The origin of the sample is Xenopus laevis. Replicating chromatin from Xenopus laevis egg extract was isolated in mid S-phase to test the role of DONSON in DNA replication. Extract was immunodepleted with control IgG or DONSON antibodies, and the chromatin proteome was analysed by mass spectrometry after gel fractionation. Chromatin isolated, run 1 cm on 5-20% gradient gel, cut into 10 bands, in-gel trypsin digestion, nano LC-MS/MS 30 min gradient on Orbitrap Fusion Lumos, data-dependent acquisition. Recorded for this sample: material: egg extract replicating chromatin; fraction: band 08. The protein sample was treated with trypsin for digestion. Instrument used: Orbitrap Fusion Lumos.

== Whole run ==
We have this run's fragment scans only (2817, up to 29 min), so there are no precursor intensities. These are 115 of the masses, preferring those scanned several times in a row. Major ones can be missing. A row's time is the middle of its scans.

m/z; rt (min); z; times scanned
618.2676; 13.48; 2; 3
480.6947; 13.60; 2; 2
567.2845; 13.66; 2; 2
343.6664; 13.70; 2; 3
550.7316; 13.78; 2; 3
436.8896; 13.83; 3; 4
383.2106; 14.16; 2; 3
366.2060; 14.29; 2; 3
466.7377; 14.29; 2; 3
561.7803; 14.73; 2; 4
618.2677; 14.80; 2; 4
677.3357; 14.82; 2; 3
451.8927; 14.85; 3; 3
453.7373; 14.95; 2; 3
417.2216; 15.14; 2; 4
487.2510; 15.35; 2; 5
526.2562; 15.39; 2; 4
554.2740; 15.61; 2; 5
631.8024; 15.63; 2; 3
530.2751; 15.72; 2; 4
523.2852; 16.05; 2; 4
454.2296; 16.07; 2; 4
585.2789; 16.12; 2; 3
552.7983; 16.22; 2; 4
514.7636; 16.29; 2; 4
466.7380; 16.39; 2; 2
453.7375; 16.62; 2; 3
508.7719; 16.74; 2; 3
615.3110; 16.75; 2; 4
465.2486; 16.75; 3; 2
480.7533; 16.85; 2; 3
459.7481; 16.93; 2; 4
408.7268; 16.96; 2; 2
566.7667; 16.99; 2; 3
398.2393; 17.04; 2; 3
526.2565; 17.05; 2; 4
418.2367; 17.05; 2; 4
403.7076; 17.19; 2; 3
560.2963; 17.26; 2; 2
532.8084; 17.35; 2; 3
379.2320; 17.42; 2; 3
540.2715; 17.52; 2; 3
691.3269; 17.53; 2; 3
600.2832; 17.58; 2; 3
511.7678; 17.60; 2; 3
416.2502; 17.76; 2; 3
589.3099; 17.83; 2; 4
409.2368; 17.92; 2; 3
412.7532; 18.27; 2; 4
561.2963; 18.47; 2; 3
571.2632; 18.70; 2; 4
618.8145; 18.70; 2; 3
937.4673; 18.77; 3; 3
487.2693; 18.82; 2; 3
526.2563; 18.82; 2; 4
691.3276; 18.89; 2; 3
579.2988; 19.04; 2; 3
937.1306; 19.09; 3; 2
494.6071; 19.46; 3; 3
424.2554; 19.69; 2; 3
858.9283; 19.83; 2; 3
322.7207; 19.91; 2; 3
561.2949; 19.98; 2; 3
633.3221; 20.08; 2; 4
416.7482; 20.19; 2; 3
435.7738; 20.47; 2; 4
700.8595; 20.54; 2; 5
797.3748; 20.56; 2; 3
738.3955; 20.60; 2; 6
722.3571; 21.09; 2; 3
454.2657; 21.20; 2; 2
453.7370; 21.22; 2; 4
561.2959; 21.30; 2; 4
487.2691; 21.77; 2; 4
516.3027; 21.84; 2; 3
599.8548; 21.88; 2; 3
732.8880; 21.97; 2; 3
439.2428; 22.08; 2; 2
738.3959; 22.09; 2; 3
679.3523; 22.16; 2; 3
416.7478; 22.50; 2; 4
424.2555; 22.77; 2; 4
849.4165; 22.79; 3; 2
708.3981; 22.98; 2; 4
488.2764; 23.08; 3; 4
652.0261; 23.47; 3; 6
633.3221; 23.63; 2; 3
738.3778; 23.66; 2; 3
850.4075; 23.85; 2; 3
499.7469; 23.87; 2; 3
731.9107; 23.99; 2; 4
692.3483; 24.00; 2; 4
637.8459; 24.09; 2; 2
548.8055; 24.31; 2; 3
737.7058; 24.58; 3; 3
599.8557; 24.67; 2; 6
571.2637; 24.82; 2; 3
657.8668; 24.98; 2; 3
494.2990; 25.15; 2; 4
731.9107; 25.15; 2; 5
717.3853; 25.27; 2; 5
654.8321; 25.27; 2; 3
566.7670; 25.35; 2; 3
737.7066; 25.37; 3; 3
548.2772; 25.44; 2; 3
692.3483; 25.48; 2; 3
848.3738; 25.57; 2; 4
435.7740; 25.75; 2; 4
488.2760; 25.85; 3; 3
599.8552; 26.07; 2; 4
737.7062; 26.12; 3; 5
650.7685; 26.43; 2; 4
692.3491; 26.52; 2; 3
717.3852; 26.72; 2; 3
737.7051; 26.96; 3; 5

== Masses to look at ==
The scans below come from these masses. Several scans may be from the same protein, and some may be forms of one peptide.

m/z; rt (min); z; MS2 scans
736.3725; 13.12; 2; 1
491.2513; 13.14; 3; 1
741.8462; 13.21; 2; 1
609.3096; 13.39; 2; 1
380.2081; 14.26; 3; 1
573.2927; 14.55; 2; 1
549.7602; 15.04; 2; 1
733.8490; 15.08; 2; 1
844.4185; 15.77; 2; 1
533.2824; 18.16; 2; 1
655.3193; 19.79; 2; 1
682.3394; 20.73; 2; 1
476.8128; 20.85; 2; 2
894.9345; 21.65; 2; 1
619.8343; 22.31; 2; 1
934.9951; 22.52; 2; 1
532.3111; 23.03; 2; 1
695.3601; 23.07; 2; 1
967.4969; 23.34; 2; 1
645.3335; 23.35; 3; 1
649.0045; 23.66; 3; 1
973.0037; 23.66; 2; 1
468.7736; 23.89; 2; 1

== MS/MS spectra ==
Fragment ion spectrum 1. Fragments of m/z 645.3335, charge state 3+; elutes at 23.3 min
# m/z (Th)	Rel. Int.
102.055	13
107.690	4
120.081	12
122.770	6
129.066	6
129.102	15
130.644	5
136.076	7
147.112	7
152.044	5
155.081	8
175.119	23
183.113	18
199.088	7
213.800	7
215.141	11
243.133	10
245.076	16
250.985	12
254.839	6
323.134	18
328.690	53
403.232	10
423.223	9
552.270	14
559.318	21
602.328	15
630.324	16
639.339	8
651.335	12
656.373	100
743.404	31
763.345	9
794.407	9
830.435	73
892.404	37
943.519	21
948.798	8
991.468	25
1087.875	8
Interpretation: EPNPPIDEVISSPGVVER (confidence 90%)
Protein: a variant or close relative of Importin subunit alpha (kpna6.L, Q70PC5)
Fragment assignments: 175.119 -> y1, 403.232 -> y3, 559.318 -> y5, 656.373 -> y6, 328.690 -> y6^2, 743.404 -> y7, 830.435 -> y8, 943.519 -> y9, 892.404 -> b8, 991.468 -> b9, 323.134 -> b3-18, 630.324 -> b6-18, 102.055 -> a1, 155.081 -> internal PG, 245.076 -> internal DE, 423.223 -> internal PPID, 651.335 -> internal PPIDEV

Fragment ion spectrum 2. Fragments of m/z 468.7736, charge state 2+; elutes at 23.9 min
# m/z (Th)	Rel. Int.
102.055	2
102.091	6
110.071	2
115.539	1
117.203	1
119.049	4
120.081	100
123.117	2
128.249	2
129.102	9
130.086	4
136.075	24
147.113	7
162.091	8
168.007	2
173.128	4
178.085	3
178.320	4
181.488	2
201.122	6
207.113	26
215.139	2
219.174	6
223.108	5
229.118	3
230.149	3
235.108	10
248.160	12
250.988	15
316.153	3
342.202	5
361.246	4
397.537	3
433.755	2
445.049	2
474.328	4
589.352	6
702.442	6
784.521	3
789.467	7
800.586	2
Interpretation: FSIDLLTK (confidence 99%)
Protein: C2H2-type domain-containing protein (calcoco2.S, A0A974H054)
Fragment assignments: 147.113 -> y1, 248.160 -> y2, 361.246 -> y3, 474.328 -> y4, 589.352 -> y5, 702.442 -> y6, 789.467 -> y7, 235.108 -> b2, 129.102 -> y1-18, 130.086 -> y1-17, 230.149 -> y2-18, 207.113 -> a2, 173.128 -> internal SI-28, 201.122 -> internal SI, 215.139 -> internal LT, 229.118 -> internal ID, 316.153 -> internal SID, 342.202 -> internal IDL, 120.081 -> imm. F

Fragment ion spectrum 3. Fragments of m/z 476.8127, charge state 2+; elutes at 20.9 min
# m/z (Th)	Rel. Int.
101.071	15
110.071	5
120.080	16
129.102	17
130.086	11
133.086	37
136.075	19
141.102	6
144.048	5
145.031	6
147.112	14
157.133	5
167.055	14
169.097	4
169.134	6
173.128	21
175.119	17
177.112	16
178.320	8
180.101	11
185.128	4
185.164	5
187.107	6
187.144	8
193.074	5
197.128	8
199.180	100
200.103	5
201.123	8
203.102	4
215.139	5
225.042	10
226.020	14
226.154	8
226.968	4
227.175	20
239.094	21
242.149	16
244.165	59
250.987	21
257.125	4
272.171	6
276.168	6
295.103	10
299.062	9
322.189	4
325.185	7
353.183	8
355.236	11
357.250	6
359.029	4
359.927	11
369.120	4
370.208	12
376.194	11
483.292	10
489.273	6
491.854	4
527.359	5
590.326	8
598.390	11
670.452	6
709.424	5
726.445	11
Interpretation: IIQAGLIPK (confidence 99%)
Protein: Importin subunit alpha (kpna2.L, Q7ZYI0)
Fragment assignments: 147.112 -> y1, 244.165 -> y2, 357.250 -> y3, 527.359 -> y5, 598.390 -> y6, 726.445 -> y7, 227.175 -> b2, 355.236 -> b3, 483.292 -> b5, 129.102 -> y1-18, 130.086 -> y1-17, 226.154 -> y2-18, 709.424 -> y7-17, 199.180 -> a2, 242.149 -> internal AGL, 257.125 -> internal QAG, 370.208 -> internal IQAG, 101.071 -> imm. Q

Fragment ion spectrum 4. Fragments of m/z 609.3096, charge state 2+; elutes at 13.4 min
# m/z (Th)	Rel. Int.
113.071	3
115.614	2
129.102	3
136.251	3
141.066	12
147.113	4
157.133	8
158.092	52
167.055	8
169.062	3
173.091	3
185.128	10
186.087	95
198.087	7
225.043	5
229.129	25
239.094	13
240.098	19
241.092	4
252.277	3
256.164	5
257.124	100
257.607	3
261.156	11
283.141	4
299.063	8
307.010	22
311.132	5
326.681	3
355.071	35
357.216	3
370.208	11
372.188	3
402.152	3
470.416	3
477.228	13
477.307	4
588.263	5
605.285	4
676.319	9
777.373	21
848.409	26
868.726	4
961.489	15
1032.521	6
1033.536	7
Interpretation: NAALATAQSENK (confidence 99%)
Protein: Lamin-B1.S (lmnb1.S, P09010)
Fragment assignments: 147.113 -> y1, 261.156 -> y2, 477.228 -> y4, 605.285 -> y5, 676.319 -> y6, 777.373 -> y7, 848.409 -> y8, 961.489 -> y9, 1032.521 -> y10, 186.087 -> b2, 257.124 -> b3, 370.208 -> b4, 129.102 -> y1-18, 372.188 -> y3-18, 588.263 -> y5-17, 169.062 -> b2-17, 240.098 -> b3-17, 158.092 -> a2, 229.129 -> a3, 157.133 -> internal AL-28, 173.091 -> internal AT, 185.128 -> internal AL, 256.164 -> internal AAL

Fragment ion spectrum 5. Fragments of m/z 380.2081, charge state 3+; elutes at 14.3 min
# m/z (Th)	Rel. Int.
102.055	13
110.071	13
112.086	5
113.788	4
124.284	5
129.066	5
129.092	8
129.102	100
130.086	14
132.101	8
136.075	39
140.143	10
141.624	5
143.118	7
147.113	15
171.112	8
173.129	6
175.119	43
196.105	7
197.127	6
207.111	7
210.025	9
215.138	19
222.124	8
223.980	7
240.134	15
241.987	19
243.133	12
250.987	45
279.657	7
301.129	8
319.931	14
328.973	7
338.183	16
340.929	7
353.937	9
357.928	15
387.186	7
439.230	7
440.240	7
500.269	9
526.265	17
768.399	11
Interpretation: LEKEISTYR (confidence 99%)
Protein: Keratin, type I cytoskeletal 19 (XELAEV_18045881mg, A0A974BS38) (or a close relative)
Fragment assignments: 175.119 -> y1, 338.183 -> y2, 439.230 -> y3, 526.265 -> y4, 768.399 -> y6, 243.133 -> b2, 500.269 -> b4, 440.240 -> y7-17^2, 215.138 -> a2, 387.186 -> internal EKE, 102.055 -> imm. E, 112.086 -> imm. R-17, 136.075 -> imm. Y

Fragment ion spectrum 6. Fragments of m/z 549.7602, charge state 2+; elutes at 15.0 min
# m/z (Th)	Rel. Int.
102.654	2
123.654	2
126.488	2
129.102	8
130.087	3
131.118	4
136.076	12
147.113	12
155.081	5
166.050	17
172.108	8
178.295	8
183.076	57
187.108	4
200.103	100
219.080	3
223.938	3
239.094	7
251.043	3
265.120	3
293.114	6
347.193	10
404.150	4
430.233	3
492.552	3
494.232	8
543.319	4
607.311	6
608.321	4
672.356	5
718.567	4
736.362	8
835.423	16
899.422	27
Interpretation: AQYELM(+15.99)AEK (confidence 99%)
Protein: Keratin, type I cytoskeletal 19 (XELAEV_18045881mg, A0A974BS38) (or a close relative)
Fragment assignments: 147.113 -> y1, 347.193 -> y3, 494.232 -> y4, 607.311 -> y5, 736.362 -> y6, 899.422 -> y7, 200.103 -> b2, 129.102 -> y1-18, 130.087 -> y1-17, 430.233 -> y4-64, 672.356 -> y6-64, 835.423 -> y7-64, 183.076 -> b2-17, 172.108 -> a2, 219.080 -> internal M(+15.99)A, 265.120 -> internal YE-28, 293.114 -> internal YE, 136.076 -> imm. Y

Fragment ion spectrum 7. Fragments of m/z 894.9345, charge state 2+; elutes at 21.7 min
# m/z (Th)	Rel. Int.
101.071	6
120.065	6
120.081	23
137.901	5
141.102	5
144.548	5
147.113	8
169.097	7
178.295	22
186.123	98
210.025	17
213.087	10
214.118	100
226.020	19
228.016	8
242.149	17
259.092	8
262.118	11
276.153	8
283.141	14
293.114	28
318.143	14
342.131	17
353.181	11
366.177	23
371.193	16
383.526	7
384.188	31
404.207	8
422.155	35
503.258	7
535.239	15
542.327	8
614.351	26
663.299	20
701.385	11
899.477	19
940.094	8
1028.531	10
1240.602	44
Interpretation: NVSTFPDEPTSPLQEK (confidence 99%)
Protein: Importin subunit alpha (kpna2.L, Q7ZYI0)
Fragment assignments: 147.113 -> y1, 276.153 -> y2, 404.207 -> y3, 614.351 -> y5, 701.385 -> y6, 899.477 -> y8, 1028.531 -> y9, 1240.602 -> y11, 214.118 -> b2, 283.141 -> b3-18, 384.188 -> b4-18, 186.123 -> a2, 213.087 -> internal PD, 242.149 -> internal LQ, 342.131 -> internal PDE, 353.181 -> internal LQE-18, 371.193 -> internal LQE, 101.071 -> imm. Q, 120.081 -> imm. F

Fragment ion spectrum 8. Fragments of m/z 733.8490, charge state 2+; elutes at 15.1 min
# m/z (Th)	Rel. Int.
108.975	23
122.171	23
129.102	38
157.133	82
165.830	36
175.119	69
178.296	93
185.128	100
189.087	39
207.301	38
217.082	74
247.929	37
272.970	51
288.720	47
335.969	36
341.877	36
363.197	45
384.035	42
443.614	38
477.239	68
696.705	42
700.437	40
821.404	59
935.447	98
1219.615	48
Interpretation: LASEMNSSAVNSTR (confidence 90%)
Protein: Lamin-B1.S (lmnb1.S, P09010)
Fragment assignments: 175.119 -> y1, 363.197 -> y3, 477.239 -> y4, 821.404 -> y8, 935.447 -> y9, 185.128 -> b2, 157.133 -> a2, 189.087 -> internal ST, 217.082 -> internal SE

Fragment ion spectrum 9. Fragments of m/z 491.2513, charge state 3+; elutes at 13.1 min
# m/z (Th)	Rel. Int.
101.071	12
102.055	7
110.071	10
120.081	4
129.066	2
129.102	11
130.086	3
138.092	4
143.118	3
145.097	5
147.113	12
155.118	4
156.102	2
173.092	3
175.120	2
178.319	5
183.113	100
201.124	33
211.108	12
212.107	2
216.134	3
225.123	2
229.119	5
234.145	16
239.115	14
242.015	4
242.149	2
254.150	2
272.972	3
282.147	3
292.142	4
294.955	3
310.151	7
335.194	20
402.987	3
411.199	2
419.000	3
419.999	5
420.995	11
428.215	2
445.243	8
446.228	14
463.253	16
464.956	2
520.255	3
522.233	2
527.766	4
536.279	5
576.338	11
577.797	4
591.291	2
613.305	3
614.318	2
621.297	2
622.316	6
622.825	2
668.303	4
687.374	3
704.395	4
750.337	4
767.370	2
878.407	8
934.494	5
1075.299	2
Interpretation: EVATHTEQIQTSK (confidence 99%)
Protein: Keratin, type I cytoskeletal 19 (XELAEV_18045881mg, A0A974BS38) (or a close relative)
Fragment assignments: 147.113 -> y1, 234.145 -> y2, 335.194 -> y3, 463.253 -> y4, 576.338 -> y5, 704.395 -> y6, 934.494 -> y8, 536.279 -> y9^2, 622.316 -> y11^2, 229.119 -> b2, 129.102 -> y1-18, 130.086 -> y1-17, 216.134 -> y2-18, 445.243 -> y4-18, 446.228 -> y4-17, 687.374 -> y6-17, 527.766 -> y9-17^2, 577.797 -> y10-18^2, 211.108 -> b2-18, 282.147 -> b3-18, 520.255 -> b5-18, 621.297 -> b6-18, 750.337 -> b7-18, 878.407 -> b8-18, 102.055 -> a1, 201.124 -> a2, 145.097 -> internal AT-28, 173.092 -> internal AT, 239.115 -> internal TH, 242.149 -> internal QI, 292.142 -> internal ATH-18, 310.151 -> internal ATH, 411.199 -> internal ATHT, 101.071 -> imm. Q, 110.071 -> imm. H

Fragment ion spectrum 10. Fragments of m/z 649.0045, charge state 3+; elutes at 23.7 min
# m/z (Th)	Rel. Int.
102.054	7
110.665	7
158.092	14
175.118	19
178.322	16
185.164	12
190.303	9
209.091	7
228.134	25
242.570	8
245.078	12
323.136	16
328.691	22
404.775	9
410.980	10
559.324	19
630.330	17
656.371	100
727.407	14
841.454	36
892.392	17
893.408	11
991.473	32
Interpretation: EPNPPIDEVINAPGVVER (confidence 90%)
Protein: Importin subunit alpha (kpna6.L, Q70PC5)
Fragment assignments: 175.118 -> y1, 559.324 -> y5, 656.371 -> y6, 328.691 -> y6^2, 727.407 -> y7, 841.454 -> y8, 892.392 -> b8, 991.473 -> b9, 158.092 -> y1-17, 209.091 -> b2-18, 323.136 -> b3-18, 630.330 -> b6-18, 102.054 -> a1, 228.134 -> internal IN, 245.078 -> internal DE

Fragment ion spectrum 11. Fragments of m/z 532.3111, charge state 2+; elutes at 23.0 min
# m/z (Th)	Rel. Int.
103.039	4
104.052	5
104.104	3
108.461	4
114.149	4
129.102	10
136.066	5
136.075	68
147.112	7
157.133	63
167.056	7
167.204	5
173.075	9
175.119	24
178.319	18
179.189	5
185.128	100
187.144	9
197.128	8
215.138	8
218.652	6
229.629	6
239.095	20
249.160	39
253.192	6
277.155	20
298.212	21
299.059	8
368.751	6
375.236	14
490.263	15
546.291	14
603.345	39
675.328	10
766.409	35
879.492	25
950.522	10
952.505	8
Interpretation: LALYIDTVR (confidence 99%)
Protein: Lamin-B1.S (lmnb1.S, P09010)
Fragment assignments: 175.119 -> y1, 375.236 -> y3, 490.263 -> y4, 603.345 -> y5, 766.409 -> y6, 879.492 -> y7, 950.522 -> y8, 185.128 -> b2, 298.212 -> b3, 157.133 -> a2, 249.160 -> internal LY-28, 277.155 -> internal LY, 136.075 -> imm. Y

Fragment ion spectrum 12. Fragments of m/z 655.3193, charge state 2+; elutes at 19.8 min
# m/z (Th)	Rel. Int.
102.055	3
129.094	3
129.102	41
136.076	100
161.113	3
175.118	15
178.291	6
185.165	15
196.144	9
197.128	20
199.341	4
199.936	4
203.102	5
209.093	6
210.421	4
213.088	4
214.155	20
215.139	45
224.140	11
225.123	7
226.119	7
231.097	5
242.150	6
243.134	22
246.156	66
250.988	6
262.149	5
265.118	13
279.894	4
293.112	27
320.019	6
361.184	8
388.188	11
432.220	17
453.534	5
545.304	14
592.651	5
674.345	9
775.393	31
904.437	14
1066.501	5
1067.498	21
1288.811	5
Interpretation: ELYETELADAR (confidence 99%)
Protein: Lamin-B1.S (lmnb1.S, P09010)
Fragment assignments: 175.118 -> y1, 246.156 -> y2, 361.184 -> y3, 432.220 -> y4, 545.304 -> y5, 674.345 -> y6, 775.393 -> y7, 904.437 -> y8, 1067.498 -> y9, 243.134 -> b2, 225.123 -> b2-18, 388.188 -> b3-18, 102.055 -> a1, 215.139 -> a2, 203.102 -> internal ET-28, 213.088 -> internal ET-18, 231.097 -> internal ET, 265.118 -> internal YE-28, 293.112 -> internal YE, 136.076 -> imm. Y

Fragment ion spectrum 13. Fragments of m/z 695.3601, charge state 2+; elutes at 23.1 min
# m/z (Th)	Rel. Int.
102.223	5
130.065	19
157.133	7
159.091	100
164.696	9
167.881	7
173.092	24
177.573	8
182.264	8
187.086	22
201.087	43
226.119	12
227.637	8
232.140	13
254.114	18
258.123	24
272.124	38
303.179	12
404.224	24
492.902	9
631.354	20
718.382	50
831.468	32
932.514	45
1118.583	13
Interpretation: EAAWTLSNITAGR (confidence 99%)
Protein: Importin subunit alpha (kpna2.L, Q7ZYI0)
Fragment assignments: 232.140 -> y2, 303.179 -> y3, 404.224 -> y4, 631.354 -> y6, 718.382 -> y7, 831.468 -> y8, 932.514 -> y9, 1118.583 -> y10, 201.087 -> b2, 272.124 -> b3, 254.114 -> b3-18, 173.092 -> a2, 258.123 -> internal AW, 159.091 -> imm. W

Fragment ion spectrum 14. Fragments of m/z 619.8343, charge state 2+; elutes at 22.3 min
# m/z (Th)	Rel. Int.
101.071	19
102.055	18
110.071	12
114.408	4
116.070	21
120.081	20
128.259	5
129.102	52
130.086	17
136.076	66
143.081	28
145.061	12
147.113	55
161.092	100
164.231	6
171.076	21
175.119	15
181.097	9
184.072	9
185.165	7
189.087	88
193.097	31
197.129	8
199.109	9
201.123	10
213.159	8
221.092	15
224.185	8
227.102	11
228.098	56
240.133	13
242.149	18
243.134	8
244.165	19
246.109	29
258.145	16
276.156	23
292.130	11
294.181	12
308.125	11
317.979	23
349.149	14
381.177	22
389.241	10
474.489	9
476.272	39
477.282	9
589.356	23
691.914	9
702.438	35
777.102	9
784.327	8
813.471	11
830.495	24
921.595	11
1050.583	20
Interpretation: TSGYQILSLEK (confidence 99%)
Protein: BTB domain-containing protein (XELAEV_18018540mg, A0A974HU26)
Fragment assignments: 147.113 -> y1, 276.156 -> y2, 389.241 -> y3, 476.272 -> y4, 589.356 -> y5, 702.438 -> y6, 830.495 -> y7, 1050.583 -> y9, 189.087 -> b2, 246.109 -> b3, 129.102 -> y1-18, 130.086 -> y1-17, 258.145 -> y2-18, 813.471 -> y7-17, 171.076 -> b2-18, 228.098 -> b3-18, 161.092 -> a2, 145.061 -> internal SG, 193.097 -> internal GY-28, 201.123 -> internal LS, 221.092 -> internal GY, 242.149 -> internal QI, 243.134 -> internal LE, 292.130 -> internal YQ, 308.125 -> internal SGY, 349.149 -> internal GYQ, 101.071 -> imm. Q, 102.055 -> imm. E, 136.076 -> imm. Y

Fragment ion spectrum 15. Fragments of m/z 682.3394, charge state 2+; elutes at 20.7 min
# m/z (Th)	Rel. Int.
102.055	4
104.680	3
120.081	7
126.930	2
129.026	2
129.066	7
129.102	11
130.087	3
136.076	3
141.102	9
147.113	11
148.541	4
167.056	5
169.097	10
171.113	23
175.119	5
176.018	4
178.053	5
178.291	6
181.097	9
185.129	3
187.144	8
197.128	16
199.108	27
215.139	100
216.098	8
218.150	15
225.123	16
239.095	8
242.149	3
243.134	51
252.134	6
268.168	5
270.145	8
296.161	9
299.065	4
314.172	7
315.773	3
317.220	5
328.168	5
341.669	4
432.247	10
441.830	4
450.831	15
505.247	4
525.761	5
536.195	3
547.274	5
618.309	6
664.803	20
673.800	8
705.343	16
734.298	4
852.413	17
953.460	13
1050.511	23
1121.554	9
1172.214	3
Interpretation: EIAPTFSADDVAK (confidence 99%)
Protein: Maternal DNA replication licensing factor mcm3 (mmcm3, P49739)
Fragment assignments: 147.113 -> y1, 218.150 -> y2, 317.220 -> y3, 432.247 -> y4, 547.274 -> y5, 618.309 -> y6, 705.343 -> y7, 852.413 -> y8, 953.460 -> y9, 1050.511 -> y10, 525.761 -> y10^2, 1121.554 -> y11, 243.134 -> b2, 314.172 -> b3, 129.102 -> y1-18, 130.087 -> y1-17, 225.123 -> b2-18, 296.161 -> b3-18, 102.055 -> a1, 215.139 -> a2, 141.102 -> internal AP-28, 169.097 -> internal AP, 171.113 -> internal VA, 181.097 -> internal PT-18, 185.129 -> internal IA, 199.108 -> internal PT, 252.134 -> internal APT-18, 270.145 -> internal APT, 120.081 -> imm. F

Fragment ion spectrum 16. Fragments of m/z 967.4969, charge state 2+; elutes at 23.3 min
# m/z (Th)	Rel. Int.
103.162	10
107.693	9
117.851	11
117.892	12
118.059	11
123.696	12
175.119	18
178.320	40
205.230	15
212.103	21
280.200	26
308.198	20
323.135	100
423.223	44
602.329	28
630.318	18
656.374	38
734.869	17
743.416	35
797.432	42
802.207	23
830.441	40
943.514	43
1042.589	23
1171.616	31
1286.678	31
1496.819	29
Same neutral mass as scan 1, at another charge and at about the same time. Shared peaks include that scan's y1, y6, y7, y8 and y9.
Interpretation: EPNPPIDEVISSPGVVER (confidence 99%)
Protein: a variant or close relative of Importin subunit alpha (kpna6.L, Q70PC5)
Fragment assignments: 175.119 -> y1, 656.374 -> y6, 743.416 -> y7, 830.441 -> y8, 943.514 -> y9, 1042.589 -> y10, 1171.616 -> y11, 1286.678 -> y12, 1496.819 -> y14, 797.432 -> y15^2, 323.135 -> b3-18, 630.318 -> b6-18, 212.103 -> internal PN, 308.198 -> internal PPI, 423.223 -> internal PPID

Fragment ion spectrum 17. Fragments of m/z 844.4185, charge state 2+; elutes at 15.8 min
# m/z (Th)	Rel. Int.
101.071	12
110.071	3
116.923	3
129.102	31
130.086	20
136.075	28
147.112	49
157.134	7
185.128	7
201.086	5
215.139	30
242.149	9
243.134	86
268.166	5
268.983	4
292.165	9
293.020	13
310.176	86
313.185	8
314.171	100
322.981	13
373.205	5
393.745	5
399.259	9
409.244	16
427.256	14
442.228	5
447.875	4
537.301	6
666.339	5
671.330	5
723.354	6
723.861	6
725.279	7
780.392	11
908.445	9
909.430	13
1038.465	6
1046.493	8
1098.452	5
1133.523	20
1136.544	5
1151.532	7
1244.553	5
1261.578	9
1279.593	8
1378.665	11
Interpretation: IEALQSHENEQVYK (confidence 99%)
Protein: Importin subunit alpha (kpna2.L, Q7ZYI0)
Fragment assignments: 147.112 -> y1, 310.176 -> y2, 409.244 -> y3, 537.301 -> y4, 666.339 -> y5, 780.392 -> y6, 909.430 -> y7, 1046.493 -> y8, 1133.523 -> y9, 1261.578 -> y10, 723.354 -> y12^2, 243.134 -> b2, 314.171 -> b3, 427.256 -> b4, 908.445 -> b8, 1151.532 -> b10, 1279.593 -> b11, 1378.665 -> b12, 129.102 -> y1-18, 130.086 -> y1-17, 292.165 -> y2-18, 1244.553 -> y10-17, 215.139 -> a2, 399.259 -> a4, 157.134 -> internal AL-28, 185.128 -> internal AL, 201.086 -> internal EA, 242.149 -> internal LQ, 313.185 -> internal ALQ, 442.228 -> internal EALQ, 101.071 -> imm. Q, 110.071 -> imm. H, 136.075 -> imm. Y, 723.861 -> y12^2 M+1

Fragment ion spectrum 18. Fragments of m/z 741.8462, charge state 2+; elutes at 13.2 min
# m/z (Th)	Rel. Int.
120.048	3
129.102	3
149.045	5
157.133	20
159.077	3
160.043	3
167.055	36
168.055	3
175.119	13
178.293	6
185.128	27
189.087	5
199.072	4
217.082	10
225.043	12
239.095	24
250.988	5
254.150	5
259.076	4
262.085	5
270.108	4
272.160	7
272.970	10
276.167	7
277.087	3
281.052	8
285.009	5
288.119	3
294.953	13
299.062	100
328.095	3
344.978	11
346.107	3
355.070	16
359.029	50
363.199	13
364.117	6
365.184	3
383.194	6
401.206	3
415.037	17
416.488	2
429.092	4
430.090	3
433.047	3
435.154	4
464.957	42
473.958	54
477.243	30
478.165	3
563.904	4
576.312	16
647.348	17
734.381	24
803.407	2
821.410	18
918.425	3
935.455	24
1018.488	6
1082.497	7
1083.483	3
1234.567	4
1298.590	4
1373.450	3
Relative to scan 8, the neutral mass is about 15.99 Da heavier. Shared peaks include scan 8's b2, y1, y3, y4, y8 and y9.
Interpretation: LASEM(+15.99)NSSAVNSTR (confidence 99%)
Protein: Lamin-B1.S (lmnb1.S, P09010)
Fragment assignments: 175.119 -> y1, 276.167 -> y2, 363.199 -> y3, 477.243 -> y4, 576.312 -> y5, 647.348 -> y6, 734.381 -> y7, 821.410 -> y8, 935.455 -> y9, 1082.497 -> y10, 185.128 -> b2, 272.160 -> b3, 401.206 -> b4, 803.407 -> y8-18, 918.425 -> y9-17, 1018.488 -> y10-64, 1234.567 -> y12-64, 254.150 -> b3-18, 383.194 -> b4-18, 157.133 -> a2, 270.108 -> internal ASE-18, 288.119 -> internal ASE, 346.107 -> internal SEM(+15.99)-18, 364.117 -> internal SEM(+15.99), 435.154 -> internal ASEM(+15.99)

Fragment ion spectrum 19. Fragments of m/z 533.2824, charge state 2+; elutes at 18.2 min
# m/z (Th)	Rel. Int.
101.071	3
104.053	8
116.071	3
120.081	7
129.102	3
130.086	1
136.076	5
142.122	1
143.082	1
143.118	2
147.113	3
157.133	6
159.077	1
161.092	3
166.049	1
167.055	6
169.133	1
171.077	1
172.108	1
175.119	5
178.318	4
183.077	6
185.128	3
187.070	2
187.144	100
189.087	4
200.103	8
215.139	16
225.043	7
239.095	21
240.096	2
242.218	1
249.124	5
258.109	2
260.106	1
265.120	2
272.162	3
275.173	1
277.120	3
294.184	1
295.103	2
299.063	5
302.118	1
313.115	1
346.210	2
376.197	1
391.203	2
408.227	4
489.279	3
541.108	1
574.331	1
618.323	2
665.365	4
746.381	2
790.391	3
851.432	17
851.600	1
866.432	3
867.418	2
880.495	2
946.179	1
Interpretation: TIGEASVNFK (confidence 99%)
Protein: Lamin-B1.S (lmnb1.S, P09010)
Fragment assignments: 147.113 -> y1, 294.184 -> y2, 408.227 -> y3, 665.365 -> y6, 851.432 -> y8, 215.139 -> b2, 272.162 -> b3, 129.102 -> y1-18, 130.086 -> y1-17, 391.203 -> y3-17, 187.144 -> a2, 159.077 -> internal AS, 258.109 -> internal GEA, 120.081 -> imm. F

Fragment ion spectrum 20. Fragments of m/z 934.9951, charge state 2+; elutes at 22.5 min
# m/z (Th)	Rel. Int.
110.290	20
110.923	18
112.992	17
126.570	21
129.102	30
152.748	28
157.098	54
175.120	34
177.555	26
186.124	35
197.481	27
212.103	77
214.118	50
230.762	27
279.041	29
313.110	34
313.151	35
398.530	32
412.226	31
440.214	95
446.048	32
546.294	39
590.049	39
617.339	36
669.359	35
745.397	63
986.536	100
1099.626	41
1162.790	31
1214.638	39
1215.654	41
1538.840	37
Interpretation: GVSSPNLDIQLQATQAAR (confidence 99%)
Protein: Importin subunit alpha (kpna2.L, Q7ZYI0)
Fragment assignments: 175.120 -> y1, 546.294 -> y5, 617.339 -> y6, 745.397 -> y7, 986.536 -> y9, 1099.626 -> y10, 1214.638 -> y11, 1538.840 -> y14, 157.098 -> b2, 313.151 -> b4-18, 129.102 -> a2, 212.103 -> internal PN, 440.214 -> internal PNLD

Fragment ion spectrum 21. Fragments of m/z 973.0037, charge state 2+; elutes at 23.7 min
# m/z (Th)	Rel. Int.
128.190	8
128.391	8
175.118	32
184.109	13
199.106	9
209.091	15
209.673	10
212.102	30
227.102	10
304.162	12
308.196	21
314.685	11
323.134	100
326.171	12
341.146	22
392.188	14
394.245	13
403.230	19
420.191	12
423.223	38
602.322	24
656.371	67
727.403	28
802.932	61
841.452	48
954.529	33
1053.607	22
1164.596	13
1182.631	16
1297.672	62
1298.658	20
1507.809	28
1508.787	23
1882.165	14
The same neutral mass as scan 10, in a different charge state and at about the same time. The peaks in common include that scan's y1, y6, y7 and y8.
Interpretation: EPNPPIDEVINAPGVVER (confidence 99%)
Protein: Importin subunit alpha (kpna6.L, Q70PC5)
Fragment assignments: 175.118 -> y1, 304.162 -> y2, 403.230 -> y3, 656.371 -> y6, 727.403 -> y7, 841.452 -> y8, 954.529 -> y9, 1053.607 -> y10, 1182.631 -> y11, 1297.672 -> y12, 1507.809 -> y14, 802.932 -> y15^2, 227.102 -> b2, 341.146 -> b3, 209.091 -> b2-18, 323.134 -> b3-18, 420.191 -> b4-18, 199.106 -> a2, 184.109 -> internal PN-28, 212.102 -> internal PN, 308.196 -> internal PPI, 326.171 -> internal PID, 423.223 -> internal PPID

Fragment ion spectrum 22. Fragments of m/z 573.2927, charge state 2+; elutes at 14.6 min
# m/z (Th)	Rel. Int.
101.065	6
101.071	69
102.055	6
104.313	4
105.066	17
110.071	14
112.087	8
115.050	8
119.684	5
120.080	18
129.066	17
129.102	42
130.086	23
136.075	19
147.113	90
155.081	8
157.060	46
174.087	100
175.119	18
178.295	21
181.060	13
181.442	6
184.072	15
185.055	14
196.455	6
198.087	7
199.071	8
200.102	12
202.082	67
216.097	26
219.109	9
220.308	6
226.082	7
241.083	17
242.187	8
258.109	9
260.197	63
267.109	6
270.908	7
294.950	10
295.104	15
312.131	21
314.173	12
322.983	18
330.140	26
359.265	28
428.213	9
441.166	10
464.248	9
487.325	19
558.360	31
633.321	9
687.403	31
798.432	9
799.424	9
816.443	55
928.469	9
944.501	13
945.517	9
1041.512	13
Interpretation: NSQEEAQVLK (confidence 99%)
Protein: C2H2-type domain-containing protein (calcoco2.S, A0A974H054)
Fragment assignments: 147.113 -> y1, 260.197 -> y2, 359.265 -> y3, 487.325 -> y4, 558.360 -> y5, 687.403 -> y6, 816.443 -> y7, 944.501 -> y8, 202.082 -> b2, 330.140 -> b3, 129.102 -> y1-18, 130.086 -> y1-17, 242.187 -> y2-18, 798.432 -> y7-18, 799.424 -> y7-17, 184.072 -> b2-18, 185.055 -> b2-17, 312.131 -> b3-18, 174.087 -> a2, 198.087 -> internal SQ-18, 200.102 -> internal AQ, 216.097 -> internal SQ, 258.109 -> internal QE, 428.213 -> internal EAQV, 101.071 -> imm. Q, 102.055 -> imm. E

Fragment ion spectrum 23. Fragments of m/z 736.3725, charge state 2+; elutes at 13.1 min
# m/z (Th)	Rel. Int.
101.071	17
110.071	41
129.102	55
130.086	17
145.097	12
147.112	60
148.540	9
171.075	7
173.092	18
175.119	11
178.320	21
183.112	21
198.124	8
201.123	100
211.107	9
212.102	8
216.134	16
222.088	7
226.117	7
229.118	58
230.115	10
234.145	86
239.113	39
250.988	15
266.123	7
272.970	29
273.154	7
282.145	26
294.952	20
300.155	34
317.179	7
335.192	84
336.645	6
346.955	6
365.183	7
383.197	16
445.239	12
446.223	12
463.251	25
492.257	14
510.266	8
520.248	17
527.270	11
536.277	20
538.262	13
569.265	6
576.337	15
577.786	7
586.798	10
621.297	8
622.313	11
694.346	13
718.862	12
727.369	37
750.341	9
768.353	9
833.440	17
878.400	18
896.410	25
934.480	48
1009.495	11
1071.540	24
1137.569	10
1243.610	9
Same neutral mass as scan 9, in a different charge state and at about the same time. Shared peaks include scan 9's y1, y2, y3, y4, y5, y8, y9^2 and y11^2.
Interpretation: EVATHTEQIQTSK (confidence 99%)
Protein: Keratin, type I cytoskeletal 19 (XELAEV_18045881mg, A0A974BS38) (or a close relative)
Fragment assignments: 147.112 -> y1, 234.145 -> y2, 335.192 -> y3, 463.251 -> y4, 576.337 -> y5, 833.440 -> y7, 934.480 -> y8, 1071.540 -> y9, 536.277 -> y9^2, 586.798 -> y10^2, 622.313 -> y11^2, 229.118 -> b2, 300.155 -> b3, 538.262 -> b5, 768.353 -> b7, 896.410 -> b8, 1009.495 -> b9, 129.102 -> y1-18, 130.086 -> y1-17, 216.134 -> y2-18, 317.179 -> y3-18, 445.239 -> y4-18, 446.223 -> y4-17, 527.270 -> y9-18^2, 211.107 -> b2-18, 282.145 -> b3-18, 383.197 -> b4-18, 520.248 -> b5-18, 621.297 -> b6-18, 750.341 -> b7-18, 878.400 -> b8-18, 201.123 -> a2, 510.266 -> a5, 727.369 -> precursor-18^2, 145.097 -> internal AT-28, 173.092 -> internal AT, 212.102 -> internal QT-18, 230.115 -> internal QT, 239.113 -> internal TH, 101.071 -> imm. Q, 110.071 -> imm. H

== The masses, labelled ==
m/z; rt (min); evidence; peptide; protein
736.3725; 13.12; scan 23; EVATHTEQIQTSK; Keratin, type I cytoskeletal 19 (A0A974BS38) (or a close relative)
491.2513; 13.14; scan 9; EVATHTEQIQTSK; Keratin, type I cytoskeletal 19 (A0A974BS38) (or a close relative)
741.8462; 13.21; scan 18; LASEM(+15.99)NSSAVNSTR; lmnb1.S
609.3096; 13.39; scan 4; NAALATAQSENK; lmnb1.S
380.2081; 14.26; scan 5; LEKEISTYR; Keratin, type I cytoskeletal 19 (A0A974BS38) (or a close relative)
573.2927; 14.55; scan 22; NSQEEAQVLK; calcoco2.S
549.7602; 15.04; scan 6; AQYELM(+15.99)AEK; Keratin, type I cytoskeletal 19 (A0A974BS38) (or a close relative)
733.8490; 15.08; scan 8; LASEMNSSAVNSTR; lmnb1.S
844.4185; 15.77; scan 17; IEALQSHENEQVYK; kpna2.L
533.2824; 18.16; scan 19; TIGEASVNFK; lmnb1.S
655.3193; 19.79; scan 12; ELYETELADAR; lmnb1.S
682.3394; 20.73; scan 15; EIAPTFSADDVAK; mmcm3
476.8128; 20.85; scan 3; IIQAGLIPK; kpna2.L
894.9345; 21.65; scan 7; NVSTFPDEPTSPLQEK; kpna2.L
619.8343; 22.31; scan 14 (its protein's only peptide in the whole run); TSGYQILSLEK; BTB domain-containing protein (A0A974HU26) (rests on one peptide)
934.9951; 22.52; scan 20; GVSSPNLDIQLQATQAAR; kpna2.L
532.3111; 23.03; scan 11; LALYIDTVR; lmnb1.S
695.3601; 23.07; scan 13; EAAWTLSNITAGR; kpna2.L
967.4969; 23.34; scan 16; EPNPPIDEVISSPGVVER; a variant or close relative of kpna6.L
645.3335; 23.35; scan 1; EPNPPIDEVISSPGVVER; a variant or close relative of kpna6.L
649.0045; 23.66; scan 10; EPNPPIDEVINAPGVVER; kpna6.L
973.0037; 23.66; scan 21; EPNPPIDEVINAPGVVER; kpna6.L
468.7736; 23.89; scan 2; FSIDLLTK; calcoco2.S

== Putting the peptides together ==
- Scans 1, 10, 16 and 21: 2 peptides of Importin subunit alpha (kpna6.L, Q70PC5) or of its close relatives.
- Scans 2 and 22: 2 peptides of C2H2-type domain-containing protein (calcoco2.S, A0A974H054). These scans cover residues 262-271 and 300-307 of its 454 residues.
- Scans 3, 7, 13, 17 and 20: 5 peptides of Importin subunit alpha (kpna2.L, Q7ZYI0). These scans cover residues 48-63, 81-98, 112-120, 351-363 and 470-483 of its 526 residues.
- Scans 4, 8, 11, 12, 18 and 19: 5 peptides of Lamin-B1.S (lmnb1.S, P09010). These scans cover residues 43-51, 80-90, 146-157, 277-290 and 473-482 of its 583 residues.
- Scans 5, 6, 9 and 23: 3 peptides of Keratin, type I cytoskeletal 19 (XELAEV_18045881mg, A0A974BS38). These scans cover residues 298-306, 325-337 and 417-425 of its 434 residues.